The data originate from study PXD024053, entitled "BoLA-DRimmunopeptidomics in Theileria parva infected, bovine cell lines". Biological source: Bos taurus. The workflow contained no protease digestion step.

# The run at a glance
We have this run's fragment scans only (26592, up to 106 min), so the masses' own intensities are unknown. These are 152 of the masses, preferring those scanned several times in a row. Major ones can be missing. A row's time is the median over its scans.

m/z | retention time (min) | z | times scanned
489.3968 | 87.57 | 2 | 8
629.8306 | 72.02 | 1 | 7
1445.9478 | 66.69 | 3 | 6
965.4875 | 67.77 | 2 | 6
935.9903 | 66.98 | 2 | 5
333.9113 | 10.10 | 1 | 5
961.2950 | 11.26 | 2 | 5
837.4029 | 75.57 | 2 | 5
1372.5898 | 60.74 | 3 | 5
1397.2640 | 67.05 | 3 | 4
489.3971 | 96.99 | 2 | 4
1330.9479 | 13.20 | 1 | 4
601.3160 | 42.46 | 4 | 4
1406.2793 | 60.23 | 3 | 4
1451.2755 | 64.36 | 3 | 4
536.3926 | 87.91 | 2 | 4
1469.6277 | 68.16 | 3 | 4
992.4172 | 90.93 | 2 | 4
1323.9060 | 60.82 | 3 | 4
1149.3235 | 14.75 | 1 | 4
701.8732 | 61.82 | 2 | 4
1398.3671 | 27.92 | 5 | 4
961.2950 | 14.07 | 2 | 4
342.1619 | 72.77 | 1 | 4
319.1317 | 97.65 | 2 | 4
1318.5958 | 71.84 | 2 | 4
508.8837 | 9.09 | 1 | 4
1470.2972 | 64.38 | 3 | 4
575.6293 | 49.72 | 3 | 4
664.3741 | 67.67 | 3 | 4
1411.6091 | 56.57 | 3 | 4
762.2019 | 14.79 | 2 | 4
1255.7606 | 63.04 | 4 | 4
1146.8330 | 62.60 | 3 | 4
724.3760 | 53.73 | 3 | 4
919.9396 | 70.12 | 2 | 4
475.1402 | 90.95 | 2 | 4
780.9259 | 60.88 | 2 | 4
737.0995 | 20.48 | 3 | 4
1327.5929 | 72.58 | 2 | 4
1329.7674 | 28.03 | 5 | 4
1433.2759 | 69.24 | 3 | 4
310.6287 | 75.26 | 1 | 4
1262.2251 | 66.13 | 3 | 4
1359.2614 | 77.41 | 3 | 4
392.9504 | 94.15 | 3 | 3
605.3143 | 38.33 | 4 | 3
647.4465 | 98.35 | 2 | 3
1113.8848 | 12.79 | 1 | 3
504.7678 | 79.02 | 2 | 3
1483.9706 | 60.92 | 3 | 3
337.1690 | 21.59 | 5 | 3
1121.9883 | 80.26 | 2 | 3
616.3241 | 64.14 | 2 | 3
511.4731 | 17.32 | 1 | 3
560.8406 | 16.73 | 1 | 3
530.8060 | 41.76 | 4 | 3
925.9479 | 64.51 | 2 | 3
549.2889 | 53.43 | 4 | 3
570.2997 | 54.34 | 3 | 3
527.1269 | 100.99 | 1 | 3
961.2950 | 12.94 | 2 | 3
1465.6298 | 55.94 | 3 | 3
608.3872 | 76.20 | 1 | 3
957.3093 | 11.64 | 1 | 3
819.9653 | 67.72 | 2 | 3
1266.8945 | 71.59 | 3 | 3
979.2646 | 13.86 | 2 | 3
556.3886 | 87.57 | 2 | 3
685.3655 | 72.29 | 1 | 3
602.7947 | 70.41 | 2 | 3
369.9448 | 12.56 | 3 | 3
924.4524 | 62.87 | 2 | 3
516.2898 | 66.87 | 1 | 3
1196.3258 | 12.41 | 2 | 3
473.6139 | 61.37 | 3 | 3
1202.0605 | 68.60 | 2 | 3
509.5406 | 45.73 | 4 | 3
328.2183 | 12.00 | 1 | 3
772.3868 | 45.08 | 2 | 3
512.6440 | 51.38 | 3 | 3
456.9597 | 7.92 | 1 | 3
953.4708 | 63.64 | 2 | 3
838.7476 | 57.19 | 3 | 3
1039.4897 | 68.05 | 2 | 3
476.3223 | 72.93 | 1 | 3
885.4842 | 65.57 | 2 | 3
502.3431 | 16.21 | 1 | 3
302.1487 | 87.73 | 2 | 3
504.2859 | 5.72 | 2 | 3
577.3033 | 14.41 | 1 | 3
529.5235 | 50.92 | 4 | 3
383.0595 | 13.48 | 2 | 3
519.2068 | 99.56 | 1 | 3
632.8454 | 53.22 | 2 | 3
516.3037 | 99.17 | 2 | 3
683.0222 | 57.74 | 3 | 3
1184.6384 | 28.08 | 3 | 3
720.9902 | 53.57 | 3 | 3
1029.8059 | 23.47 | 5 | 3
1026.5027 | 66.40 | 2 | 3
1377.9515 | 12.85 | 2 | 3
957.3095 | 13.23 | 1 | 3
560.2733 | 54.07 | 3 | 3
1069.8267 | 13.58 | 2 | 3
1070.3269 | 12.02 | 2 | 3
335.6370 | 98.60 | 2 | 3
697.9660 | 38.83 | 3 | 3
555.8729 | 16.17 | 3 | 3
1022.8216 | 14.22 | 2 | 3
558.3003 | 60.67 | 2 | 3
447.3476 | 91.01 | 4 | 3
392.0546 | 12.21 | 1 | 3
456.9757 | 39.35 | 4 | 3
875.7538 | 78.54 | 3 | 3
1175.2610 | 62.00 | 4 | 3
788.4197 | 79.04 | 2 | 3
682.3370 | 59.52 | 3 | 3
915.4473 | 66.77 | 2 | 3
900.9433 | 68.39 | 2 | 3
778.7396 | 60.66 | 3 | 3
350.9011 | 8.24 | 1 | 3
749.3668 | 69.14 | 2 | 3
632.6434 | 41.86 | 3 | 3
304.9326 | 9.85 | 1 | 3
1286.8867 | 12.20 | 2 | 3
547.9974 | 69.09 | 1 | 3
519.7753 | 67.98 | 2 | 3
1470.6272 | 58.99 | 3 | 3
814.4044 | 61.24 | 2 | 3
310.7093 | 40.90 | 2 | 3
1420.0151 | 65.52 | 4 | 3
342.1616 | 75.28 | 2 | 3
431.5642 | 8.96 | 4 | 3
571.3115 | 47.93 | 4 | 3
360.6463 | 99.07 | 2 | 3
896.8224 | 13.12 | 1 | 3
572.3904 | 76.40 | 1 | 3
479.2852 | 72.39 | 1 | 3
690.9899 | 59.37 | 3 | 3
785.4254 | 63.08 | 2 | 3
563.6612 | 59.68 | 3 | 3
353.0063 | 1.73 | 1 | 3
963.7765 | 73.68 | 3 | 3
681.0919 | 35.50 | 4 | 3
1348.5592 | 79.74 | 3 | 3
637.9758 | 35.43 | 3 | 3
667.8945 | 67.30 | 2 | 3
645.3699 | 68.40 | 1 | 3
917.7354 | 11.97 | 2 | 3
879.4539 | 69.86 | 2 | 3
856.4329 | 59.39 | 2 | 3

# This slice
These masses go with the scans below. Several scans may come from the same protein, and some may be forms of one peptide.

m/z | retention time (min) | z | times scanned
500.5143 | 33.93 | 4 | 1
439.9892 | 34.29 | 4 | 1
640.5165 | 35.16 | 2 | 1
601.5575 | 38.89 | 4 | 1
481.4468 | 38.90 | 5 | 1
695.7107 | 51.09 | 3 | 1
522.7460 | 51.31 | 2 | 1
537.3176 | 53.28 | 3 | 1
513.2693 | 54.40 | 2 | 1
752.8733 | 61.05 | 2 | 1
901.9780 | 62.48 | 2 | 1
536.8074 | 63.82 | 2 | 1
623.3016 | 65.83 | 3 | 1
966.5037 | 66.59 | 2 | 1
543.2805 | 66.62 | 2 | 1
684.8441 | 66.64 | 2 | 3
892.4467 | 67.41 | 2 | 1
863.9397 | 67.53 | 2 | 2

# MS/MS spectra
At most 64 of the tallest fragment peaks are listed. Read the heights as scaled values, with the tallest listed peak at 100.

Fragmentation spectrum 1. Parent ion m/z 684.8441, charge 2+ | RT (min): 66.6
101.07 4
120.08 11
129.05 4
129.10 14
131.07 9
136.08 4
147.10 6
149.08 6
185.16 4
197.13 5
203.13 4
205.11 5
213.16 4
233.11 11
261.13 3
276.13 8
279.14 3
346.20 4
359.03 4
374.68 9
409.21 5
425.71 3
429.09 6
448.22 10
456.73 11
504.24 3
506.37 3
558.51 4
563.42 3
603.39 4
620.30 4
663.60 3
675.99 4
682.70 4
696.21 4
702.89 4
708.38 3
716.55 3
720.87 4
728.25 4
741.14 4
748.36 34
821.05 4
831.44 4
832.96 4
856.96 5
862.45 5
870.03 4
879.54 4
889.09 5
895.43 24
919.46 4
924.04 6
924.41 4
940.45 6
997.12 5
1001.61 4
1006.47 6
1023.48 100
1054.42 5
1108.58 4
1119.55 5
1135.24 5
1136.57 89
Candidate: VPPDPNQFQLVD
Confidence in the match: 99%
Alternative assignments: none
From: Receptor-type tyrosine-protein phosphatase C (PTPRC, A0AAA9S9Q3)
Interpreted peaks:
101.07 4 imm Q
120.08 11 imm F
129.05 4 ?
129.10 14 ?
131.07 9 ?
136.08 4 ?
147.10 6 ?
149.08 6 ?
185.16 4 LV-CO internal
197.13 5 b2
203.13 4 ?
205.11 5 ?
213.16 4 LV internal
233.11 11 y2
261.13 3 ?
276.13 8 QF internal
279.14 3 ?
346.20 4 y3
359.03 4 ?
374.68 9 ?
409.21 5 b4
425.71 3 ?
429.09 6 ?
448.22 10 ?
456.73 11 ?
504.24 3 ?
506.37 3 ?
558.51 4 ?
563.42 3 ?
603.39 4 ?
620.30 4 b6
663.60 3 ?
675.99 4 ?
682.70 4 ?
696.21 4 ?
702.89 4 ?
708.38 3 ?
716.55 3 ?
720.87 4 ?
728.25 4 ?
741.14 4 ?
748.36 34 b7
821.05 4 ?
831.44 4 ?
832.96 4 ?
856.96 5 ?
862.45 5 ?
870.03 4 ?
879.54 4 ?
889.09 5 ?
895.43 24 b8
919.46 4 ?
924.04 6 ?
924.41 4 ?
940.45 6 ?
997.12 5 ?
1001.61 4 ?
1006.47 6 b9-NH3
1023.48 100 b9
1054.42 5 ?
1108.58 4 a10
1119.55 5 b10-NH3
1135.24 5 ?
1136.57 89 b10

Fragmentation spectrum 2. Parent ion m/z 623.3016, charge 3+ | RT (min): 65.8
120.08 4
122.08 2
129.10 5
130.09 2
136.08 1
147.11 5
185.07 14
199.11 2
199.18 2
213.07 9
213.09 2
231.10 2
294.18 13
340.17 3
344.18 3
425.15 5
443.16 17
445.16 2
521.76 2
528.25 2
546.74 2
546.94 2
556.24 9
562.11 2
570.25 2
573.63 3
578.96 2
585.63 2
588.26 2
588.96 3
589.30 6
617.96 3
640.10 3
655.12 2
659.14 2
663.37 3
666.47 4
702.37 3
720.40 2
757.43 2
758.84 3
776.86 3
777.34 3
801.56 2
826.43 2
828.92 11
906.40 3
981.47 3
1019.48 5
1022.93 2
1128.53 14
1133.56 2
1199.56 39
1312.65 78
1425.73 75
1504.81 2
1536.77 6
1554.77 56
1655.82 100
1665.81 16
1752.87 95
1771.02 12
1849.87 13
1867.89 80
Candidate: TTYYYSVRVFAGQEPS
Confidence in the match: 25%
Alternative assignments: QEPSGGSEPLAHSAGFLPS, probability 5%
From: Ryanodine receptor 1 (RYR1, E1BDQ4), if the peptide is right
Interpreted peaks for the first candidate:
120.08 4 imm F
122.08 2 ?
129.10 5 ?
130.09 2 ?
136.08 1 imm Y
147.11 5 ?
185.07 14 ?
199.11 2 ?
199.18 2 ?
213.07 9 ?
213.09 2 ?
231.10 2 ?
294.18 13 ?
340.17 3 ?
344.18 3 ?
425.15 5 ?
443.16 17 ?
445.16 2 ?
521.76 2 ?
528.25 2 ?
546.74 2 ?
546.94 2 ?
556.24 9 ?
562.11 2 ?
570.25 2 y6-H2O
573.63 3 ?
578.96 2 ?
585.63 2 ?
588.26 2 y6
588.96 3 ?
589.30 6 ?
617.96 3 ?
640.10 3 ?
655.12 2 ?
659.14 2 ?
663.37 3 ?
666.47 4 ?
702.37 3 ?
720.40 2 ?
757.43 2 ?
758.84 3 ?
776.86 3 ?
777.34 3 ?
801.56 2 ?
826.43 2 ?
828.92 11 ?
906.40 3 ?
981.47 3 ?
1019.48 5 ?
1022.93 2 ?
1128.53 14 ?
1133.56 2 b9
1199.56 39 ?
1312.65 78 ?
1425.73 75 ?
1504.81 2 ?
1536.77 6 b13
1554.77 56 ?
1655.82 100 ?
1665.81 16 b14
1752.87 95 ?
1771.02 12 ?
1849.87 13 ?
1867.89 80 prec

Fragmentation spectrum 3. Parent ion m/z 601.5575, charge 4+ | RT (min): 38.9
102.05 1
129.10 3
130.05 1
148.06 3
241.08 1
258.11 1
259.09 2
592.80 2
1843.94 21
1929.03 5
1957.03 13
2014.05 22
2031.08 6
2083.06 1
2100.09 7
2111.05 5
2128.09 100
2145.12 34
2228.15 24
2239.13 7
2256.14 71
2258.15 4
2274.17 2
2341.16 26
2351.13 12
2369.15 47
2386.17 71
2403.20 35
Candidate: FQRLPSYRSWRTQHIGNQE
Confidence in the match: 90%
Alternative assignments: none
From: Receptor-type tyrosine-protein phosphatase C (PTPRC, A0AAA9S9Q3)
Interpreted peaks:
102.05 1 imm E
129.10 3 ?
130.05 1 y1-H2O
148.06 3 y1
241.08 1 ?
258.11 1 y2-H2O
259.09 2 y2-NH3
592.80 2 ?
1843.94 21 b14
1929.03 5 a15
1957.03 13 b15
2014.05 22 b16
2031.08 6 ?
2083.06 1 ?
2100.09 7 a17
2111.05 5 b17-NH3
2128.09 100 b17
2145.12 34 ?
2228.15 24 a18
2239.13 7 b18-NH3
2256.14 71 b18
2258.15 4 ?
2274.17 2 ?
2341.16 26 ?
2351.13 12 ?
2369.15 47 ?
2386.17 71 ?
2403.20 35 prec

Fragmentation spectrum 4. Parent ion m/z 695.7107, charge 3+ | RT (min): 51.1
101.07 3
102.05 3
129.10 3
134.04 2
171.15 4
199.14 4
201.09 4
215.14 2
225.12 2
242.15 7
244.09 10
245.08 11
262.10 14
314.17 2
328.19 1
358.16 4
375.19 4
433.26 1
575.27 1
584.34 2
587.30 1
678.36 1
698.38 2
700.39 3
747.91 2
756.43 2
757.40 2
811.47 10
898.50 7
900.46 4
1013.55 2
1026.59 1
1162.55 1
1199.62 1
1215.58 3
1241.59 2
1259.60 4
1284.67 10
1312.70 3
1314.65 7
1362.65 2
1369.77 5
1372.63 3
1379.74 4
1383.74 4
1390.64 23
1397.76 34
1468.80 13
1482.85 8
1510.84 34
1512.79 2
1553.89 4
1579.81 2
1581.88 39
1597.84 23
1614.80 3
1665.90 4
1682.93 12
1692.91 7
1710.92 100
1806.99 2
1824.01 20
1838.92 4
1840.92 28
Candidate: VVEKQNLSKEELIAELQD
Confidence in the match: 99%
Alternative assignments: none
From: D-3-phosphoglycerate dehydrogenase (PHGDH, Q5EAD2)
Interpreted peaks:
101.07 3 imm Q
102.05 3 imm E
129.10 3 ?
134.04 2 y1
171.15 4 a2
199.14 4 b2
201.09 4 AE internal
215.14 2 ?
225.12 2 ?
242.15 7 LQ internal
244.09 10 y2-H2O
245.08 11 y2-NH3
262.10 14 y2
314.17 2 IAE internal
328.19 1 b3
358.16 4 y3-NH3
375.19 4 y3
433.26 1 ?
575.27 1 y5
584.34 2 b5
587.30 1 ?
678.36 1 ?
698.38 2 b6
700.39 3 ?
747.91 2 ?
756.43 2 ?
757.40 2 ?
811.47 10 b7
898.50 7 b8
900.46 4 ?
1013.55 2 ?
1026.59 1 b9
1162.55 1 ?
1199.62 1 ?
1215.58 3 ?
1241.59 2 ?
1259.60 4 ?
1284.67 10 b11
1312.70 3 ?
1314.65 7 ?
1362.65 2 ?
1369.77 5 a12
1372.63 3 ?
1379.74 4 b12-H2O
1383.74 4 ?
1390.64 23 ?
1397.76 34 b12
1468.80 13 ?
1482.85 8 a13
1510.84 34 b13
1512.79 2 ?
1553.89 4 a14
1579.81 2 ?
1581.88 39 b14
1597.84 23 ?
1614.80 3 ?
1665.90 4 ?
1682.93 12 a15
1692.91 7 b15-H2O
1710.92 100 b15
1806.99 2 b16-NH3
1824.01 20 b16
1838.92 4 ?
1840.92 28 ?

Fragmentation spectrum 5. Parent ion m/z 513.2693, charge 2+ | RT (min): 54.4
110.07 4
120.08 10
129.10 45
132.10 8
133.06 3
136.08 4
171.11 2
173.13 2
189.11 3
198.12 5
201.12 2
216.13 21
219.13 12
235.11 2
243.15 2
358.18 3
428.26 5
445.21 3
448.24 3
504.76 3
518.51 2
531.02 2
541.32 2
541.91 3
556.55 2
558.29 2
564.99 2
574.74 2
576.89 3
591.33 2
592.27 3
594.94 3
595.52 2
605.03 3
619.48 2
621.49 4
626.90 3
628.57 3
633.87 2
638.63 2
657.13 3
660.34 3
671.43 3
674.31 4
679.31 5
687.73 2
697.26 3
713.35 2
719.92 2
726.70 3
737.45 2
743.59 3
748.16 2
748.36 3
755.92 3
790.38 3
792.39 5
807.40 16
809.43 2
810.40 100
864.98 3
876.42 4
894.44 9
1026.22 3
Candidate: SKPPYSFSL
Confidence in the match: 90%
Alternative assignments: none
From: Forkhead box N2 (FOXN2, A0A3Q1N300)
Interpreted peaks:
110.07 4 ?
120.08 10 imm F
129.10 45 ?
132.10 8 y1
133.06 3 ?
136.08 4 imm Y
171.11 2 ?
173.13 2 ?
189.11 3 ?
198.12 5 b2-H2O
201.12 2 y2-H2O
216.13 21 b2
219.13 12 y2
235.11 2 SF internal
243.15 2 ?
358.18 3 PPY internal
428.26 5 ?
445.21 3 PPYS internal
448.24 3 ?
504.76 3 prec-NH3 2+
518.51 2 ?
531.02 2 ?
541.32 2 ?
541.91 3 ?
556.55 2 ?
558.29 2 ?
564.99 2 ?
574.74 2 ?
576.89 3 ?
591.33 2 ?
592.27 3 PPYSF internal
594.94 3 ?
595.52 2 ?
605.03 3 ?
619.48 2 ?
621.49 4 ?
626.90 3 ?
628.57 3 ?
633.87 2 ?
638.63 2 ?
657.13 3 ?
660.34 3 b6
671.43 3 ?
674.31 4 ?
679.31 5 PPYSFS internal
687.73 2 ?
697.26 3 ?
713.35 2 y6
719.92 2 ?
726.70 3 ?
737.45 2 ?
743.59 3 ?
748.16 2 ?
748.36 3 ?
755.92 3 ?
790.38 3 b7-NH3
792.39 5 y7-H2O
807.40 16 b7
809.43 2 ?
810.40 100 y7
864.98 3 ?
876.42 4 b8-H2O
894.44 9 b8
1026.22 3 ?

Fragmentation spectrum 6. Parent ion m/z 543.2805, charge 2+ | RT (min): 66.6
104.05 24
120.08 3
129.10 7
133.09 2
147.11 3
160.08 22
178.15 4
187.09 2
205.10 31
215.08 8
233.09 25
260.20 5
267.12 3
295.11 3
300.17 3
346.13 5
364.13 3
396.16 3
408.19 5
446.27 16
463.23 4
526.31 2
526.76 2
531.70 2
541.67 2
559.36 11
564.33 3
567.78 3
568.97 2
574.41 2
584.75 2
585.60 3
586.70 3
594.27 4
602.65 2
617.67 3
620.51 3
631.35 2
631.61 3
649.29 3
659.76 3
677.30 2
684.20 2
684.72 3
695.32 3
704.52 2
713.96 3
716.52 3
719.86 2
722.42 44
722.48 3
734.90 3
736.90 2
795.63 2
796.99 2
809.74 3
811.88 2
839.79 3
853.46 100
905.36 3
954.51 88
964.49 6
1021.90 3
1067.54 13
Candidate: MTMYLWLK
Confidence in the match: 98%
Alternative assignments: none
From: Receptor-type tyrosine-protein phosphatase C (PTPRC, A0AAA9S9Q3)
Interpreted peaks:
104.05 24 imm M
120.08 3 ?
129.10 7 y1-H2O
133.09 2 ?
147.11 3 y1
160.08 22 ?
178.15 4 ?
187.09 2 ?
205.10 31 a2
215.08 8 b2-H2O
233.09 25 b2
260.20 5 y2
267.12 3 MY-CO internal
295.11 3 MY internal
300.17 3 LW internal
346.13 5 b3-H2O
364.13 3 b3
396.16 3 TMY internal
408.19 5 MYL internal
446.27 16 y3
463.23 4 YLW internal
526.31 2 ?
526.76 2 ?
531.70 2 ?
541.67 2 ?
559.36 11 y4
564.33 3 ?
567.78 3 ?
568.97 2 ?
574.41 2 ?
584.75 2 ?
585.60 3 ?
586.70 3 ?
594.27 4 MYLW internal
602.65 2 ?
617.67 3 ?
620.51 3 ?
631.35 2 ?
631.61 3 ?
649.29 3 ?
659.76 3 ?
677.30 2 ?
684.20 2 ?
684.72 3 ?
695.32 3 ?
704.52 2 ?
713.96 3 ?
716.52 3 ?
719.86 2 ?
722.42 44 y5
722.48 3 ?
734.90 3 ?
736.90 2 ?
795.63 2 ?
796.99 2 ?
809.74 3 ?
811.88 2 ?
839.79 3 ?
853.46 100 y6
905.36 3 ?
954.51 88 y7
964.49 6 ?
1021.90 3 ?
1067.54 13 ?

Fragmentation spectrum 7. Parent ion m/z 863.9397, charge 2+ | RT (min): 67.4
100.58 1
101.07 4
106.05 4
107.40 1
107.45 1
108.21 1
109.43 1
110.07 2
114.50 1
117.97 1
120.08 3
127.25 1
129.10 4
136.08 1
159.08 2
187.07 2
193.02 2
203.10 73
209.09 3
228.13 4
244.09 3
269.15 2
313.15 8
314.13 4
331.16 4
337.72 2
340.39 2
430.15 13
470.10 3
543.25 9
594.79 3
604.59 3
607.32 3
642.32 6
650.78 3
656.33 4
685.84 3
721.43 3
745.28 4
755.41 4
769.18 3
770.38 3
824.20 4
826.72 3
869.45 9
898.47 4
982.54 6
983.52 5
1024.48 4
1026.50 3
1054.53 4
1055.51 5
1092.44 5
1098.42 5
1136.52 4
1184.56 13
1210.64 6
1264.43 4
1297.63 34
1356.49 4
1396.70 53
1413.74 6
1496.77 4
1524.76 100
Candidate: DAQDIIVYHELVQPS
Confidence in the match: 99%
Alternative assignments: none
From: Very low-density lipoprotein receptor (VLDLR, A0A3Q1M7D4)
Interpreted peaks:
100.58 1 ?
101.07 4 imm Q
106.05 4 y1
107.40 1 ?
107.45 1 ?
108.21 1 ?
109.43 1 ?
110.07 2 imm H
114.50 1 ?
117.97 1 ?
120.08 3 ?
127.25 1 ?
129.10 4 ?
136.08 1 imm Y
159.08 2 a2
187.07 2 b2
193.02 2 ?
203.10 73 y2
209.09 3 ?
228.13 4 VQ internal
244.09 3 QD internal
269.15 2 ?
313.15 8 y3-H2O
314.13 4 y3-NH3
331.16 4 y3
337.72 2 ?
340.39 2 ?
430.15 13 b4
470.10 3 ?
543.25 9 b5
594.79 3 ?
604.59 3 ?
607.32 3 ?
642.32 6 ?
650.78 3 ?
656.33 4 b6
685.84 3 ?
721.43 3 ?
745.28 4 ?
755.41 4 ?
769.18 3 ?
770.38 3 ?
824.20 4 ?
826.72 3 ?
869.45 9 ?
898.47 4 ?
982.54 6 ?
983.52 5 ?
1024.48 4 ?
1026.50 3 ?
1054.53 4 y9-NH3
1055.51 5 b9
1092.44 5 ?
1098.42 5 ?
1136.52 4 ?
1184.56 13 b10
1210.64 6 ?
1264.43 4 ?
1297.63 34 b11
1356.49 4 ?
1396.70 53 b12
1413.74 6 ?
1496.77 4 a13
1524.76 100 b13

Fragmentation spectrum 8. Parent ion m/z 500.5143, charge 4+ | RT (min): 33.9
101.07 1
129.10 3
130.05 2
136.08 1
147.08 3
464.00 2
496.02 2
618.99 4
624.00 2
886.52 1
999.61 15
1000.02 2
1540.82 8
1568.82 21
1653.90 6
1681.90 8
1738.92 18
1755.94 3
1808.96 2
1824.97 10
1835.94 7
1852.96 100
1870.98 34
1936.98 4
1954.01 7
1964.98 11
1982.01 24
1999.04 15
Candidate: RLPSYRSWRTQHIGNQ
Confidence in the match: 90%
Alternative assignments: none
From: Receptor-type tyrosine-protein phosphatase C (PTPRC, A0AAA9S9Q3)
Interpreted peaks:
101.07 1 imm Q
129.10 3 ?
130.05 2 y1-NH3
136.08 1 imm Y
147.08 3 y1
464.00 2 ?
496.02 2 prec-H2O 4+
618.99 4 ?
624.00 2 ?
886.52 1 ?
999.61 15 ?
1000.02 2 prec 2+
1540.82 8 a12
1568.82 21 b12
1653.90 6 a13
1681.90 8 b13
1738.92 18 b14
1755.94 3 ?
1808.96 2 ?
1824.97 10 a15
1835.94 7 b15-NH3
1852.96 100 b15
1870.98 34 ?
1936.98 4 ?
1954.01 7 ?
1964.98 11 ?
1982.01 24 ?
1999.04 15 prec

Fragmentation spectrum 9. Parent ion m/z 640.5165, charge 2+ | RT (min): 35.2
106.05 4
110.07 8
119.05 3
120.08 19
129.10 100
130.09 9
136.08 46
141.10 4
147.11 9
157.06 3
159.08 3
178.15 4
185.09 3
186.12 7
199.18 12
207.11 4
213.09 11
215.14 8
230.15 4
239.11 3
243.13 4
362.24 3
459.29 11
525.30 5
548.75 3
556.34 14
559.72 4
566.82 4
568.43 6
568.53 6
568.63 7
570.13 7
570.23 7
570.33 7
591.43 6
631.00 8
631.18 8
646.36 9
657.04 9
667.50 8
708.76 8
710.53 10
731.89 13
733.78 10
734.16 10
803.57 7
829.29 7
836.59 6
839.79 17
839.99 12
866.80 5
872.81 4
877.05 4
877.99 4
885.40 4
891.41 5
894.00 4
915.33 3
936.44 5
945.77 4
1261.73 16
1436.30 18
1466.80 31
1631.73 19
Candidate: none found

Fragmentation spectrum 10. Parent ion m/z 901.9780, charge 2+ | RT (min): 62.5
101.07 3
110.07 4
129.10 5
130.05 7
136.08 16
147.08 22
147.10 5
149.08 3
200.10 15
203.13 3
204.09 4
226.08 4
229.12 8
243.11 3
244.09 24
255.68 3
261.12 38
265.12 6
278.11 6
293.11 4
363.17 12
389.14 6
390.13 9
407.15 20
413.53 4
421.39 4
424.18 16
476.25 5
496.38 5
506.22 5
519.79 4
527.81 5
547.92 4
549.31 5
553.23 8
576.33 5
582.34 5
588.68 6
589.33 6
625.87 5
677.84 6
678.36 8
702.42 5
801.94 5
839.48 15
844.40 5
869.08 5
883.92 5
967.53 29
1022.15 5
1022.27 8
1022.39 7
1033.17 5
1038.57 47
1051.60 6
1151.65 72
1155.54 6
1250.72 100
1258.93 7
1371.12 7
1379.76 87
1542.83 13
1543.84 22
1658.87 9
Candidate: AQYILIHQALVEYNQ
Confidence in the match: 99%
Alternative assignments: none
From: Receptor-type tyrosine-protein phosphatase C (PTPRC, A0AAA9S9Q3)
Interpreted peaks:
101.07 3 imm Q
110.07 4 imm H
129.10 5 ?
130.05 7 y1-NH3
136.08 16 imm Y
147.08 22 y1
147.10 5 ?
149.08 3 ?
200.10 15 b2
203.13 3 ?
204.09 4 ?
226.08 4 ?
229.12 8 VE internal
243.11 3 y2-H2O
244.09 24 y2-NH3
255.68 3 ?
261.12 38 y2
265.12 6 EY-CO internal
278.11 6 YN internal
293.11 4 EY internal
363.17 12 b3
389.14 6 ?
390.13 9 ?
407.15 20 y3-NH3
413.53 4 ?
421.39 4 ?
424.18 16 y3
476.25 5 b4
496.38 5 ?
506.22 5 VEYN internal
519.79 4 b9 2+
527.81 5 ?
547.92 4 ?
549.31 5 ?
553.23 8 y4
576.33 5 b10 2+
582.34 5 ?
588.68 6 ?
589.33 6 b5
625.87 5 b11 2+
677.84 6 ?
678.36 8 ?
702.42 5 b6
801.94 5 ?
839.48 15 b7
844.40 5 ?
869.08 5 ?
883.92 5 ?
967.53 29 b8
1022.15 5 ?
1022.27 8 ?
1022.39 7 ?
1033.17 5 ?
1038.57 47 b9
1051.60 6 ?
1151.65 72 b10
1155.54 6 ?
1250.72 100 b11
1258.93 7 ?
1371.12 7 ?
1379.76 87 b12
1542.83 13 b13
1543.84 22 b13 iso1
1658.87 9 ?

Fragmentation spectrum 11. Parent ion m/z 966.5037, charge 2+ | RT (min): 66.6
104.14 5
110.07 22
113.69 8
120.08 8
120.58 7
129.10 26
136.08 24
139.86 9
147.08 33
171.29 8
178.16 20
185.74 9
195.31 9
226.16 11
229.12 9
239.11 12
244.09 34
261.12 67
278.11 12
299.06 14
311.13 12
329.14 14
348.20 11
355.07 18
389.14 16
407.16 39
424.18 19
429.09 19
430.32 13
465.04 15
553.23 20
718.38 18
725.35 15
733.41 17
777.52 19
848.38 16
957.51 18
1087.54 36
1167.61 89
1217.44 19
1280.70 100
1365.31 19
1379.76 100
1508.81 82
Against scan 10, this peptide measures about 129.05 Da heavier. Shared peaks include scan 10's y1, y2, y3 and y4. Shifted by that mass: that scan's b5 to 718.38 (b6 here), b9 to 1167.61 (b10 here), b10 to 1280.70 (b11 here), b11 to 1379.76 (b12 here), b12 to 1508.81 (b13 here).
Candidate: EAQYILIHQALVEYNQ
Confidence in the match: 90%
Alternative assignments: none
From: Receptor-type tyrosine-protein phosphatase C (PTPRC, A0AAA9S9Q3)
Interpreted peaks:
104.14 5 ?
110.07 22 imm H
113.69 8 ?
120.08 8 ?
120.58 7 ?
129.10 26 ?
136.08 24 imm Y
139.86 9 ?
147.08 33 y1
171.29 8 ?
178.16 20 ?
185.74 9 ?
195.31 9 ?
226.16 11 ?
229.12 9 VE internal
239.11 12 ?
244.09 34 y2-NH3
261.12 67 y2
278.11 12 YN internal
299.06 14 ?
311.13 12 b3-H2O
329.14 14 b3
348.20 11 ?
355.07 18 ?
389.14 16 ?
407.16 39 y3-NH3
424.18 19 y3
429.09 19 ?
430.32 13 ?
465.04 15 ?
553.23 20 y4
718.38 18 b6
725.35 15 ?
733.41 17 ?
777.52 19 ?
848.38 16 ?
957.51 18 ?
1087.54 36 ?
1167.61 89 b10
1217.44 19 ?
1280.70 100 b11
1365.31 19 ?
1379.76 100 b12
1508.81 82 b13

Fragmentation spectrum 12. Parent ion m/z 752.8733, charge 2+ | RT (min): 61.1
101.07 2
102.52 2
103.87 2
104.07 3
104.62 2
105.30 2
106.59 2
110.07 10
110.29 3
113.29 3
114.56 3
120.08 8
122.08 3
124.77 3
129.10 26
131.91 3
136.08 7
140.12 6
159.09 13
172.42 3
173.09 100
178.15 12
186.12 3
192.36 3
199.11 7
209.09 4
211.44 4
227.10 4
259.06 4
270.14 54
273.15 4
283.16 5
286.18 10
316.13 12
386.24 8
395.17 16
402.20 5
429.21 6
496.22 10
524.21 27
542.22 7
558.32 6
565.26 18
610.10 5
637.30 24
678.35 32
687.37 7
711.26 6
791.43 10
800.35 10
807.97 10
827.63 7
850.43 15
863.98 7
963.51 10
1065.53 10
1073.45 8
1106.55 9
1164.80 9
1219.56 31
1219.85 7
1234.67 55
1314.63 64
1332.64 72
Candidate: EPWEIYESGKIPG
Confidence in the match: 99%
Alternative assignments: none
From: Thiosulfate sulfurtransferase like domain containing 3 (TSTD3, A0AAA9T388)
Interpreted peaks:
101.07 2 ?
102.52 2 ?
103.87 2 ?
104.07 3 ?
104.62 2 ?
105.30 2 ?
106.59 2 ?
110.07 10 ?
110.29 3 ?
113.29 3 ?
114.56 3 ?
120.08 8 ?
122.08 3 ?
124.77 3 ?
129.10 26 ?
131.91 3 ?
136.08 7 imm Y
140.12 6 ?
159.09 13 imm W
172.42 3 ?
173.09 100 y2
178.15 12 ?
186.12 3 GK internal
192.36 3 ?
199.11 7 a2
209.09 4 b2-H2O
211.44 4 ?
227.10 4 b2
259.06 4 ?
270.14 54 ?
273.15 4 SGK internal
283.16 5 ?
286.18 10 y3
316.13 12 WE internal
386.24 8 SGKI internal
395.17 16 b3-H2O
402.20 5 ESGK internal
429.21 6 WEI internal
496.22 10 ?
524.21 27 b4-H2O
542.22 7 b4
558.32 6 y6
565.26 18 ?
610.10 5 ?
637.30 24 b5-H2O
678.35 32 ?
687.37 7 y7
711.26 6 ?
791.43 10 ?
800.35 10 b6-H2O
807.97 10 ?
827.63 7 ?
850.43 15 y8
863.98 7 ?
963.51 10 y9
1065.53 10 ?
1073.45 8 b9-H2O
1106.55 9 ?
1164.80 9 ?
1219.56 31 b10
1219.85 7 ?
1234.67 55 ?
1314.63 64 b11-H2O
1332.64 72 b11

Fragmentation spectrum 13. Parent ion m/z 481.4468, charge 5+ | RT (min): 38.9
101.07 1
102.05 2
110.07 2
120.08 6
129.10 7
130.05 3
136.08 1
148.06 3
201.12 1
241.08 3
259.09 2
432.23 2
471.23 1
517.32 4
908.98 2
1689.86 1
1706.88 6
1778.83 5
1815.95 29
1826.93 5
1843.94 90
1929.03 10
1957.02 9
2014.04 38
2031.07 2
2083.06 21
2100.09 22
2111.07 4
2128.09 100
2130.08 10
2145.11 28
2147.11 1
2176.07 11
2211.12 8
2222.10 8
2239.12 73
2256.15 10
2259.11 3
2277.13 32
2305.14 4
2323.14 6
The same neutral mass as scan 3, at another charge and at about the same time. The peaks in common include scan 3's b14, b15, b16, b17, b18 and y1.
Candidate: FQRLPSYRSWRTQHIGNQE
Confidence in the match: 90%
Alternative assignments: none
From: Receptor-type tyrosine-protein phosphatase C (PTPRC, A0AAA9S9Q3)
Interpreted peaks:
101.07 1 imm Q
102.05 2 imm E
110.07 2 imm H
120.08 6 imm F
129.10 7 ?
130.05 3 y1-H2O
136.08 1 imm Y
148.06 3 y1
201.12 1 ?
241.08 3 ?
259.09 2 y2-NH3
432.23 2 b3
471.23 1 ?
517.32 4 ?
908.98 2 ?
1689.86 1 b13-NH3
1706.88 6 b13
1778.83 5 ?
1815.95 29 a14
1826.93 5 b14-NH3
1843.94 90 b14
1929.03 10 a15
1957.02 9 b15
2014.04 38 b16
2031.07 2 ?
2083.06 21 ?
2100.09 22 a17
2111.07 4 b17-NH3
2128.09 100 b17
2130.08 10 ?
2145.11 28 ?
2147.11 1 ?
2176.07 11 ?
2211.12 8 ?
2222.10 8 ?
2239.12 73 b18-NH3
2256.15 10 b18
2259.11 3 ?
2277.13 32 ?
2305.14 4 ?
2323.14 6 ?

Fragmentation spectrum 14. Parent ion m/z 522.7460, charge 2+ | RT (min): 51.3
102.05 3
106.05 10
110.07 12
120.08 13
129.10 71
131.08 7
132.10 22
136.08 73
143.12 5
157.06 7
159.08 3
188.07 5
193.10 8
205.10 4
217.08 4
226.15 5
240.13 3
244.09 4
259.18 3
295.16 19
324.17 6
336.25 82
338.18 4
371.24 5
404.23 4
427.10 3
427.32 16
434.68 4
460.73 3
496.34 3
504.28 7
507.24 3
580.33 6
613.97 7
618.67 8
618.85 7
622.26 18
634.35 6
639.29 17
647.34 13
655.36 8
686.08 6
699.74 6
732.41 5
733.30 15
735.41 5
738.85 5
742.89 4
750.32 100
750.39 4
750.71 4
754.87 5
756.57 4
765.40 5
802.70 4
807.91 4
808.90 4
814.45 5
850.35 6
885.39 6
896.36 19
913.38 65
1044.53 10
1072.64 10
Candidate: KGAFCDQYL
Confidence in the match: 95%
Alternative assignments: none
From: Nuclear factor of activated T-cells, cytoplasmic 1 (NFATC1, P98201)
Interpreted peaks:
102.05 3 ?
106.05 10 ?
110.07 12 ?
120.08 13 imm F
129.10 71 ?
131.08 7 ?
132.10 22 y1
136.08 73 imm Y
143.12 5 ?
157.06 7 ?
159.08 3 ?
188.07 5 ?
193.10 8 ?
205.10 4 ?
217.08 4 ?
226.15 5 ?
240.13 3 b3-NH3
244.09 4 DQ internal
259.18 3 ?
295.16 19 y2
324.17 6 ?
336.25 82 ?
338.18 4 ?
371.24 5 ?
404.23 4 b4
427.10 3 ?
427.32 16 ?
434.68 4 ?
460.73 3 ?
496.34 3 ?
504.28 7 ?
507.24 3 b5
580.33 6 ?
613.97 7 ?
618.67 8 ?
618.85 7 ?
622.26 18 b6
634.35 6 ?
639.29 17 ?
647.34 13 ?
655.36 8 ?
686.08 6 ?
699.74 6 ?
732.41 5 ?
733.30 15 b7-NH3
735.41 5 ?
738.85 5 ?
742.89 4 ?
750.32 100 b7
750.39 4 ?
750.71 4 ?
754.87 5 ?
756.57 4 ?
765.40 5 ?
802.70 4 ?
807.91 4 ?
808.90 4 ?
814.45 5 ?
850.35 6 ?
885.39 6 a8
896.36 19 b8-NH3
913.38 65 b8
1044.53 10 ?
1072.64 10 ?

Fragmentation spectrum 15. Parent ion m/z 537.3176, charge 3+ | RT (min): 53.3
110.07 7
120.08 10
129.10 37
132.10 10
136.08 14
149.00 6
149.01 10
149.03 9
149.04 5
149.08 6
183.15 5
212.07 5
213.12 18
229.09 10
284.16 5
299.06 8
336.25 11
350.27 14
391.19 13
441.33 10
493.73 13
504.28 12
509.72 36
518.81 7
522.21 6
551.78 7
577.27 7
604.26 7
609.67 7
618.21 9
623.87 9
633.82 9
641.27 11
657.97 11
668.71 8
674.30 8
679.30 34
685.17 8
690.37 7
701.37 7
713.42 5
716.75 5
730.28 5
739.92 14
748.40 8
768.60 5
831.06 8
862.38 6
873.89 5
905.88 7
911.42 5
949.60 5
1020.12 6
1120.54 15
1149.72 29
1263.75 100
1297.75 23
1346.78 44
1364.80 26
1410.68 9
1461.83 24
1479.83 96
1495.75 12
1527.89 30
Candidate: NNPKLRIISLNTNL
Confidence in the match: 99%
Alternative assignments: none
From: Cyclic GMP-AMP phosphodiesterase SMPDL3A (SMPDL3A, Q3ZC91)
Interpreted peaks:
110.07 7 ?
120.08 10 ?
129.10 37 ?
132.10 10 y1
136.08 14 ?
149.00 6 ?
149.01 10 ?
149.03 9 ?
149.04 5 ?
149.08 6 ?
183.15 5 ?
212.07 5 b2-NH3
213.12 18 ?
229.09 10 b2
284.16 5 ?
299.06 8 ?
336.25 11 ?
350.27 14 ?
391.19 13 ?
441.33 10 ?
493.73 13 ?
504.28 12 ?
509.72 36 ?
518.81 7 b9 2+
522.21 6 ?
551.78 7 ?
577.27 7 ?
604.26 7 ?
609.67 7 ?
618.21 9 ?
623.87 9 b11-NH3 2+
633.82 9 ?
641.27 11 ?
657.97 11 ?
668.71 8 ?
674.30 8 ?
679.30 34 ?
685.17 8 ?
690.37 7 ?
701.37 7 ?
713.42 5 ?
716.75 5 ?
730.28 5 ?
739.92 14 b13 2+
748.40 8 ?
768.60 5 ?
831.06 8 ?
862.38 6 ?
873.89 5 ?
905.88 7 ?
911.42 5 ?
949.60 5 b8
1020.12 6 ?
1120.54 15 ?
1149.72 29 b10
1263.75 100 b11
1297.75 23 ?
1346.78 44 b12-H2O
1364.80 26 b12
1410.68 9 ?
1461.83 24 b13-NH3
1479.83 96 ?
1495.75 12 ?
1527.89 30 ?

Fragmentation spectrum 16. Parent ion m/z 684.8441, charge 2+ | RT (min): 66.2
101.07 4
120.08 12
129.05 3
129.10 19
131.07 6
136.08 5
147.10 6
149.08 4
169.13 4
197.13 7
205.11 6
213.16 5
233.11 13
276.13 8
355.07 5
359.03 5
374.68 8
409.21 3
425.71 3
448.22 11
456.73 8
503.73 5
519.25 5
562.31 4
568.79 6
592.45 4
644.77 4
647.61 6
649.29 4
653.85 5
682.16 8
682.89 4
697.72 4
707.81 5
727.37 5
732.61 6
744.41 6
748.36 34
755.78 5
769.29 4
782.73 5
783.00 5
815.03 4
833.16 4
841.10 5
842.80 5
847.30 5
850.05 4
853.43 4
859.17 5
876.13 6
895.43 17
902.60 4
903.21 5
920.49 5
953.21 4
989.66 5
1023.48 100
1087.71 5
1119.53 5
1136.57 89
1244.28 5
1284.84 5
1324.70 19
Same precursor as scan 1 and at about the same time. Recurring here: scan 1's b2, b4, b7, b8, b9, b10 and y2.
Candidate: VPPDPNQFQLVD
Confidence in the match: 99%
Alternative assignments: none
From: Receptor-type tyrosine-protein phosphatase C (PTPRC, A0AAA9S9Q3)
Interpreted peaks:
101.07 4 imm Q
120.08 12 imm F
129.05 3 ?
129.10 19 ?
131.07 6 ?
136.08 5 ?
147.10 6 ?
149.08 4 ?
169.13 4 a2
197.13 7 b2
205.11 6 ?
213.16 5 LV internal
233.11 13 y2
276.13 8 QF internal
355.07 5 ?
359.03 5 ?
374.68 8 ?
409.21 3 b4
425.71 3 ?
448.22 11 ?
456.73 8 ?
503.73 5 ?
519.25 5 ?
562.31 4 ?
568.79 6 ?
592.45 4 ?
644.77 4 ?
647.61 6 ?
649.29 4 PPDPNQ internal
653.85 5 ?
682.16 8 ?
682.89 4 ?
697.72 4 ?
707.81 5 ?
727.37 5 ?
732.61 6 ?
744.41 6 ?
748.36 34 b7
755.78 5 ?
769.29 4 ?
782.73 5 ?
783.00 5 ?
815.03 4 ?
833.16 4 ?
841.10 5 ?
842.80 5 ?
847.30 5 ?
850.05 4 ?
853.43 4 ?
859.17 5 ?
876.13 6 ?
895.43 17 b8
902.60 4 ?
903.21 5 ?
920.49 5 ?
953.21 4 ?
989.66 5 ?
1023.48 100 b9
1087.71 5 ?
1119.53 5 b10-NH3
1136.57 89 b10
1244.28 5 ?
1284.84 5 ?
1324.70 19 ?

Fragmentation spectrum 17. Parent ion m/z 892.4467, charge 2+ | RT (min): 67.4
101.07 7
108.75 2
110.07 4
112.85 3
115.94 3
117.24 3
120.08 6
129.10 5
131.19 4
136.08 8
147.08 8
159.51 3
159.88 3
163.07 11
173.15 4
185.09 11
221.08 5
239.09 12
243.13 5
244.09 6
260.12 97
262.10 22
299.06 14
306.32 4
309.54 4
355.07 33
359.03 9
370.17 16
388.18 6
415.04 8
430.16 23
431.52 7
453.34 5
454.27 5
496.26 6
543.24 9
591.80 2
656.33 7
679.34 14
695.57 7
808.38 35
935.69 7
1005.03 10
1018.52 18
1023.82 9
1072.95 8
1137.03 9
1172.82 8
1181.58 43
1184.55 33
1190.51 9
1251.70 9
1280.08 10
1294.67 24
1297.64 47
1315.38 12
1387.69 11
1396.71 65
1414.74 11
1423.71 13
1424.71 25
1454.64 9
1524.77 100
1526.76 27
Against scan 7, the neutral mass is about 57.01 Da heavier. The peaks in common include that scan's b4, b5, b6, b10, b11, b12 and b13. Shifted by that mass: that scan's y2 to 260.12 (y3 here), y3 to 388.18 (y4 here).
Candidate: DAQDIIVYHELVQPSG
Confidence in the match: 99%
Alternative assignments: none
From: Very low-density lipoprotein receptor (VLDLR, A0A3Q1M7D4)
Interpreted peaks:
101.07 7 imm Q
108.75 2 ?
110.07 4 imm H
112.85 3 ?
115.94 3 ?
117.24 3 ?
120.08 6 ?
129.10 5 ?
131.19 4 ?
136.08 8 imm Y
147.08 8 ?
159.51 3 ?
159.88 3 ?
163.07 11 y2
173.15 4 ?
185.09 11 PS internal
221.08 5 ?
239.09 12 ?
243.13 5 EL internal
244.09 6 QD internal
260.12 97 y3
262.10 22 ?
299.06 14 ?
306.32 4 ?
309.54 4 ?
355.07 33 ?
359.03 9 ?
370.17 16 y4-H2O
388.18 6 y4
415.04 8 ?
430.16 23 b4
431.52 7 ?
453.34 5 ?
454.27 5 ?
496.26 6 ?
543.24 9 b5
591.80 2 ?
656.33 7 b6
679.34 14 ?
695.57 7 ?
808.38 35 ?
935.69 7 ?
1005.03 10 ?
1018.52 18 ?
1023.82 9 ?
1072.95 8 ?
1137.03 9 ?
1172.82 8 ?
1181.58 43 ?
1184.55 33 b10
1190.51 9 ?
1251.70 9 ?
1280.08 10 ?
1294.67 24 ?
1297.64 47 b11
1315.38 12 ?
1387.69 11 ?
1396.71 65 b12
1414.74 11 ?
1423.71 13 ?
1424.71 25 ?
1454.64 9 ?
1524.77 100 b13
1526.76 27 ?

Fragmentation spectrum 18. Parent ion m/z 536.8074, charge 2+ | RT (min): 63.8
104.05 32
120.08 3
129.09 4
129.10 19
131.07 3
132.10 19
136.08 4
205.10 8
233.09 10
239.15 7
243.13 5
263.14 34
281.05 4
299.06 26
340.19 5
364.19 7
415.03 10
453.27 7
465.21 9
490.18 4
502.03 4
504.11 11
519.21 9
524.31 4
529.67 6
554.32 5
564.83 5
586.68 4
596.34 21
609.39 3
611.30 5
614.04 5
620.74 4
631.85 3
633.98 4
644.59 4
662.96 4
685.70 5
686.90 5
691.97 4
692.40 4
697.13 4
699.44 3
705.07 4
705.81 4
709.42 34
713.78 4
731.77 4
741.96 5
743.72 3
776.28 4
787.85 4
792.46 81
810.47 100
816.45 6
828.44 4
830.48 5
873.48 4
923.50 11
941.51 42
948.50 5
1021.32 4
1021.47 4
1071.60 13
Candidate: KQPELLTML
Confidence in the match: 95%
Alternative assignments: none
From: Kinesin-like protein KIF11 (KIF11, E1BF29)
Interpreted peaks:
104.05 32 imm M
120.08 3 ?
129.09 4 ?
129.10 19 ?
131.07 3 ?
132.10 19 y1
136.08 4 ?
205.10 8 TM-CO internal
233.09 10 TM internal
239.15 7 b2-H2O
243.13 5 EL internal
263.14 34 y2
281.05 4 ?
299.06 26 ?
340.19 5 PEL internal
364.19 7 y3
415.03 10 ?
453.27 7 PELL internal
465.21 9 ?
490.18 4 ?
502.03 4 ?
504.11 11 ?
519.21 9 ?
524.31 4 ?
529.67 6 ?
554.32 5 PELLT internal
564.83 5 ?
586.68 4 ?
596.34 21 b5
609.39 3 ?
611.30 5 ?
614.04 5 ?
620.74 4 ?
631.85 3 ?
633.98 4 ?
644.59 4 ?
662.96 4 ?
685.70 5 ?
686.90 5 ?
691.97 4 ?
692.40 4 b6-NH3
697.13 4 ?
699.44 3 ?
705.07 4 ?
705.81 4 ?
709.42 34 b6
713.78 4 ?
731.77 4 ?
741.96 5 ?
743.72 3 ?
776.28 4 ?
787.85 4 ?
792.46 81 b7-H2O
810.47 100 b7
816.45 6 y7
828.44 4 ?
830.48 5 ?
873.48 4 ?
923.50 11 b8-H2O
941.51 42 b8
948.50 5 ?
1021.32 4 ?
1021.47 4 ?
1071.60 13 ?

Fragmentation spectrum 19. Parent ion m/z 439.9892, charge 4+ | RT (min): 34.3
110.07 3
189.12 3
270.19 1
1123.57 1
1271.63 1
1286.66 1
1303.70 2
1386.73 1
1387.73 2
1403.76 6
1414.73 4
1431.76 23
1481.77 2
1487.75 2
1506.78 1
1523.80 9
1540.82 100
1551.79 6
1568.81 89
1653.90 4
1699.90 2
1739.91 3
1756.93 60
Candidate: RLPSYRSWRTQHIG
Confidence in the match: 90%
Alternative assignments: none
From: Receptor-type tyrosine-protein phosphatase C (PTPRC, A0AAA9S9Q3)
Interpreted peaks:
110.07 3 imm H
189.12 3 y2
270.19 1 b2
1123.57 1 y9-NH3
1271.63 1 ?
1286.66 1 b10-NH3
1303.70 2 b10
1386.73 1 ?
1387.73 2 ?
1403.76 6 a11
1414.73 4 b11-NH3
1431.76 23 b11
1481.77 2 ?
1487.75 2 y12
1506.78 1 ?
1523.80 9 ?
1540.82 100 a12
1551.79 6 b12-NH3
1568.81 89 b12
1653.90 4 ?
1699.90 2 ?
1739.91 3 ?
1756.93 60 prec

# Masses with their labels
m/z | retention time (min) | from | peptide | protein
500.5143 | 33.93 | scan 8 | RLPSYRSWRTQHIGNQ | PTPRC
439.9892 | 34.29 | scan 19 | RLPSYRSWRTQHIG | PTPRC
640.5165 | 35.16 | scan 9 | unknown | -
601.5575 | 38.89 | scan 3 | FQRLPSYRSWRTQHIGNQE | PTPRC
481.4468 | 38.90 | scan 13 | FQRLPSYRSWRTQHIGNQE | PTPRC
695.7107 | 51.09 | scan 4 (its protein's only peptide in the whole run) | VVEKQNLSKEELIAELQD | PHGDH (rests on one peptide)
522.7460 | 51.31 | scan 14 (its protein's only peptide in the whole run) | KGAFCDQYL | NFATC1 (rests on one peptide)
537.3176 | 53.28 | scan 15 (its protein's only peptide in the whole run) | NNPKLRIISLNTNL | SMPDL3A (rests on one peptide)
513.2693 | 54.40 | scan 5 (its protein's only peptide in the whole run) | SKPPYSFSL | FOXN2 (rests on one peptide)
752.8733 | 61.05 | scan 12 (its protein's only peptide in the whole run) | EPWEIYESGKIPG | TSTD3 (rests on one peptide)
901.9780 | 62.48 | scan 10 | AQYILIHQALVEYNQ | PTPRC
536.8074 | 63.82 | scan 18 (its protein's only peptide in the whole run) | KQPELLTML | KIF11 (rests on one peptide)
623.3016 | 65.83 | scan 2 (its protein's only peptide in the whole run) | TTYYYSVRVFAGQEPS (only a guess) | RYR1, if the peptide is right (rests on one peptide)
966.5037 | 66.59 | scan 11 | EAQYILIHQALVEYNQ | PTPRC
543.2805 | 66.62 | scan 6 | MTMYLWLK | PTPRC
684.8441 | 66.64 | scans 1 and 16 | VPPDPNQFQLVD | PTPRC
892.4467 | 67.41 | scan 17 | DAQDIIVYHELVQPSG | VLDLR
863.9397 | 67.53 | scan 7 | DAQDIIVYHELVQPS | VLDLR

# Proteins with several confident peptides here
- Scans 1, 3, 6, 8, 10, 11, 13, 16 and 19: 7 peptides of Receptor-type tyrosine-protein phosphatase C (PTPRC, A0AAA9S9Q3). These scans cover residues 1-8, 321-332, 928-943 and 977-995 of its 1334 residues.
- Scans 7 and 17: 2 peptides of Very low-density lipoprotein receptor (VLDLR, A0A3Q1M7D4). These scans cover residues 687-702 of its 873 residues.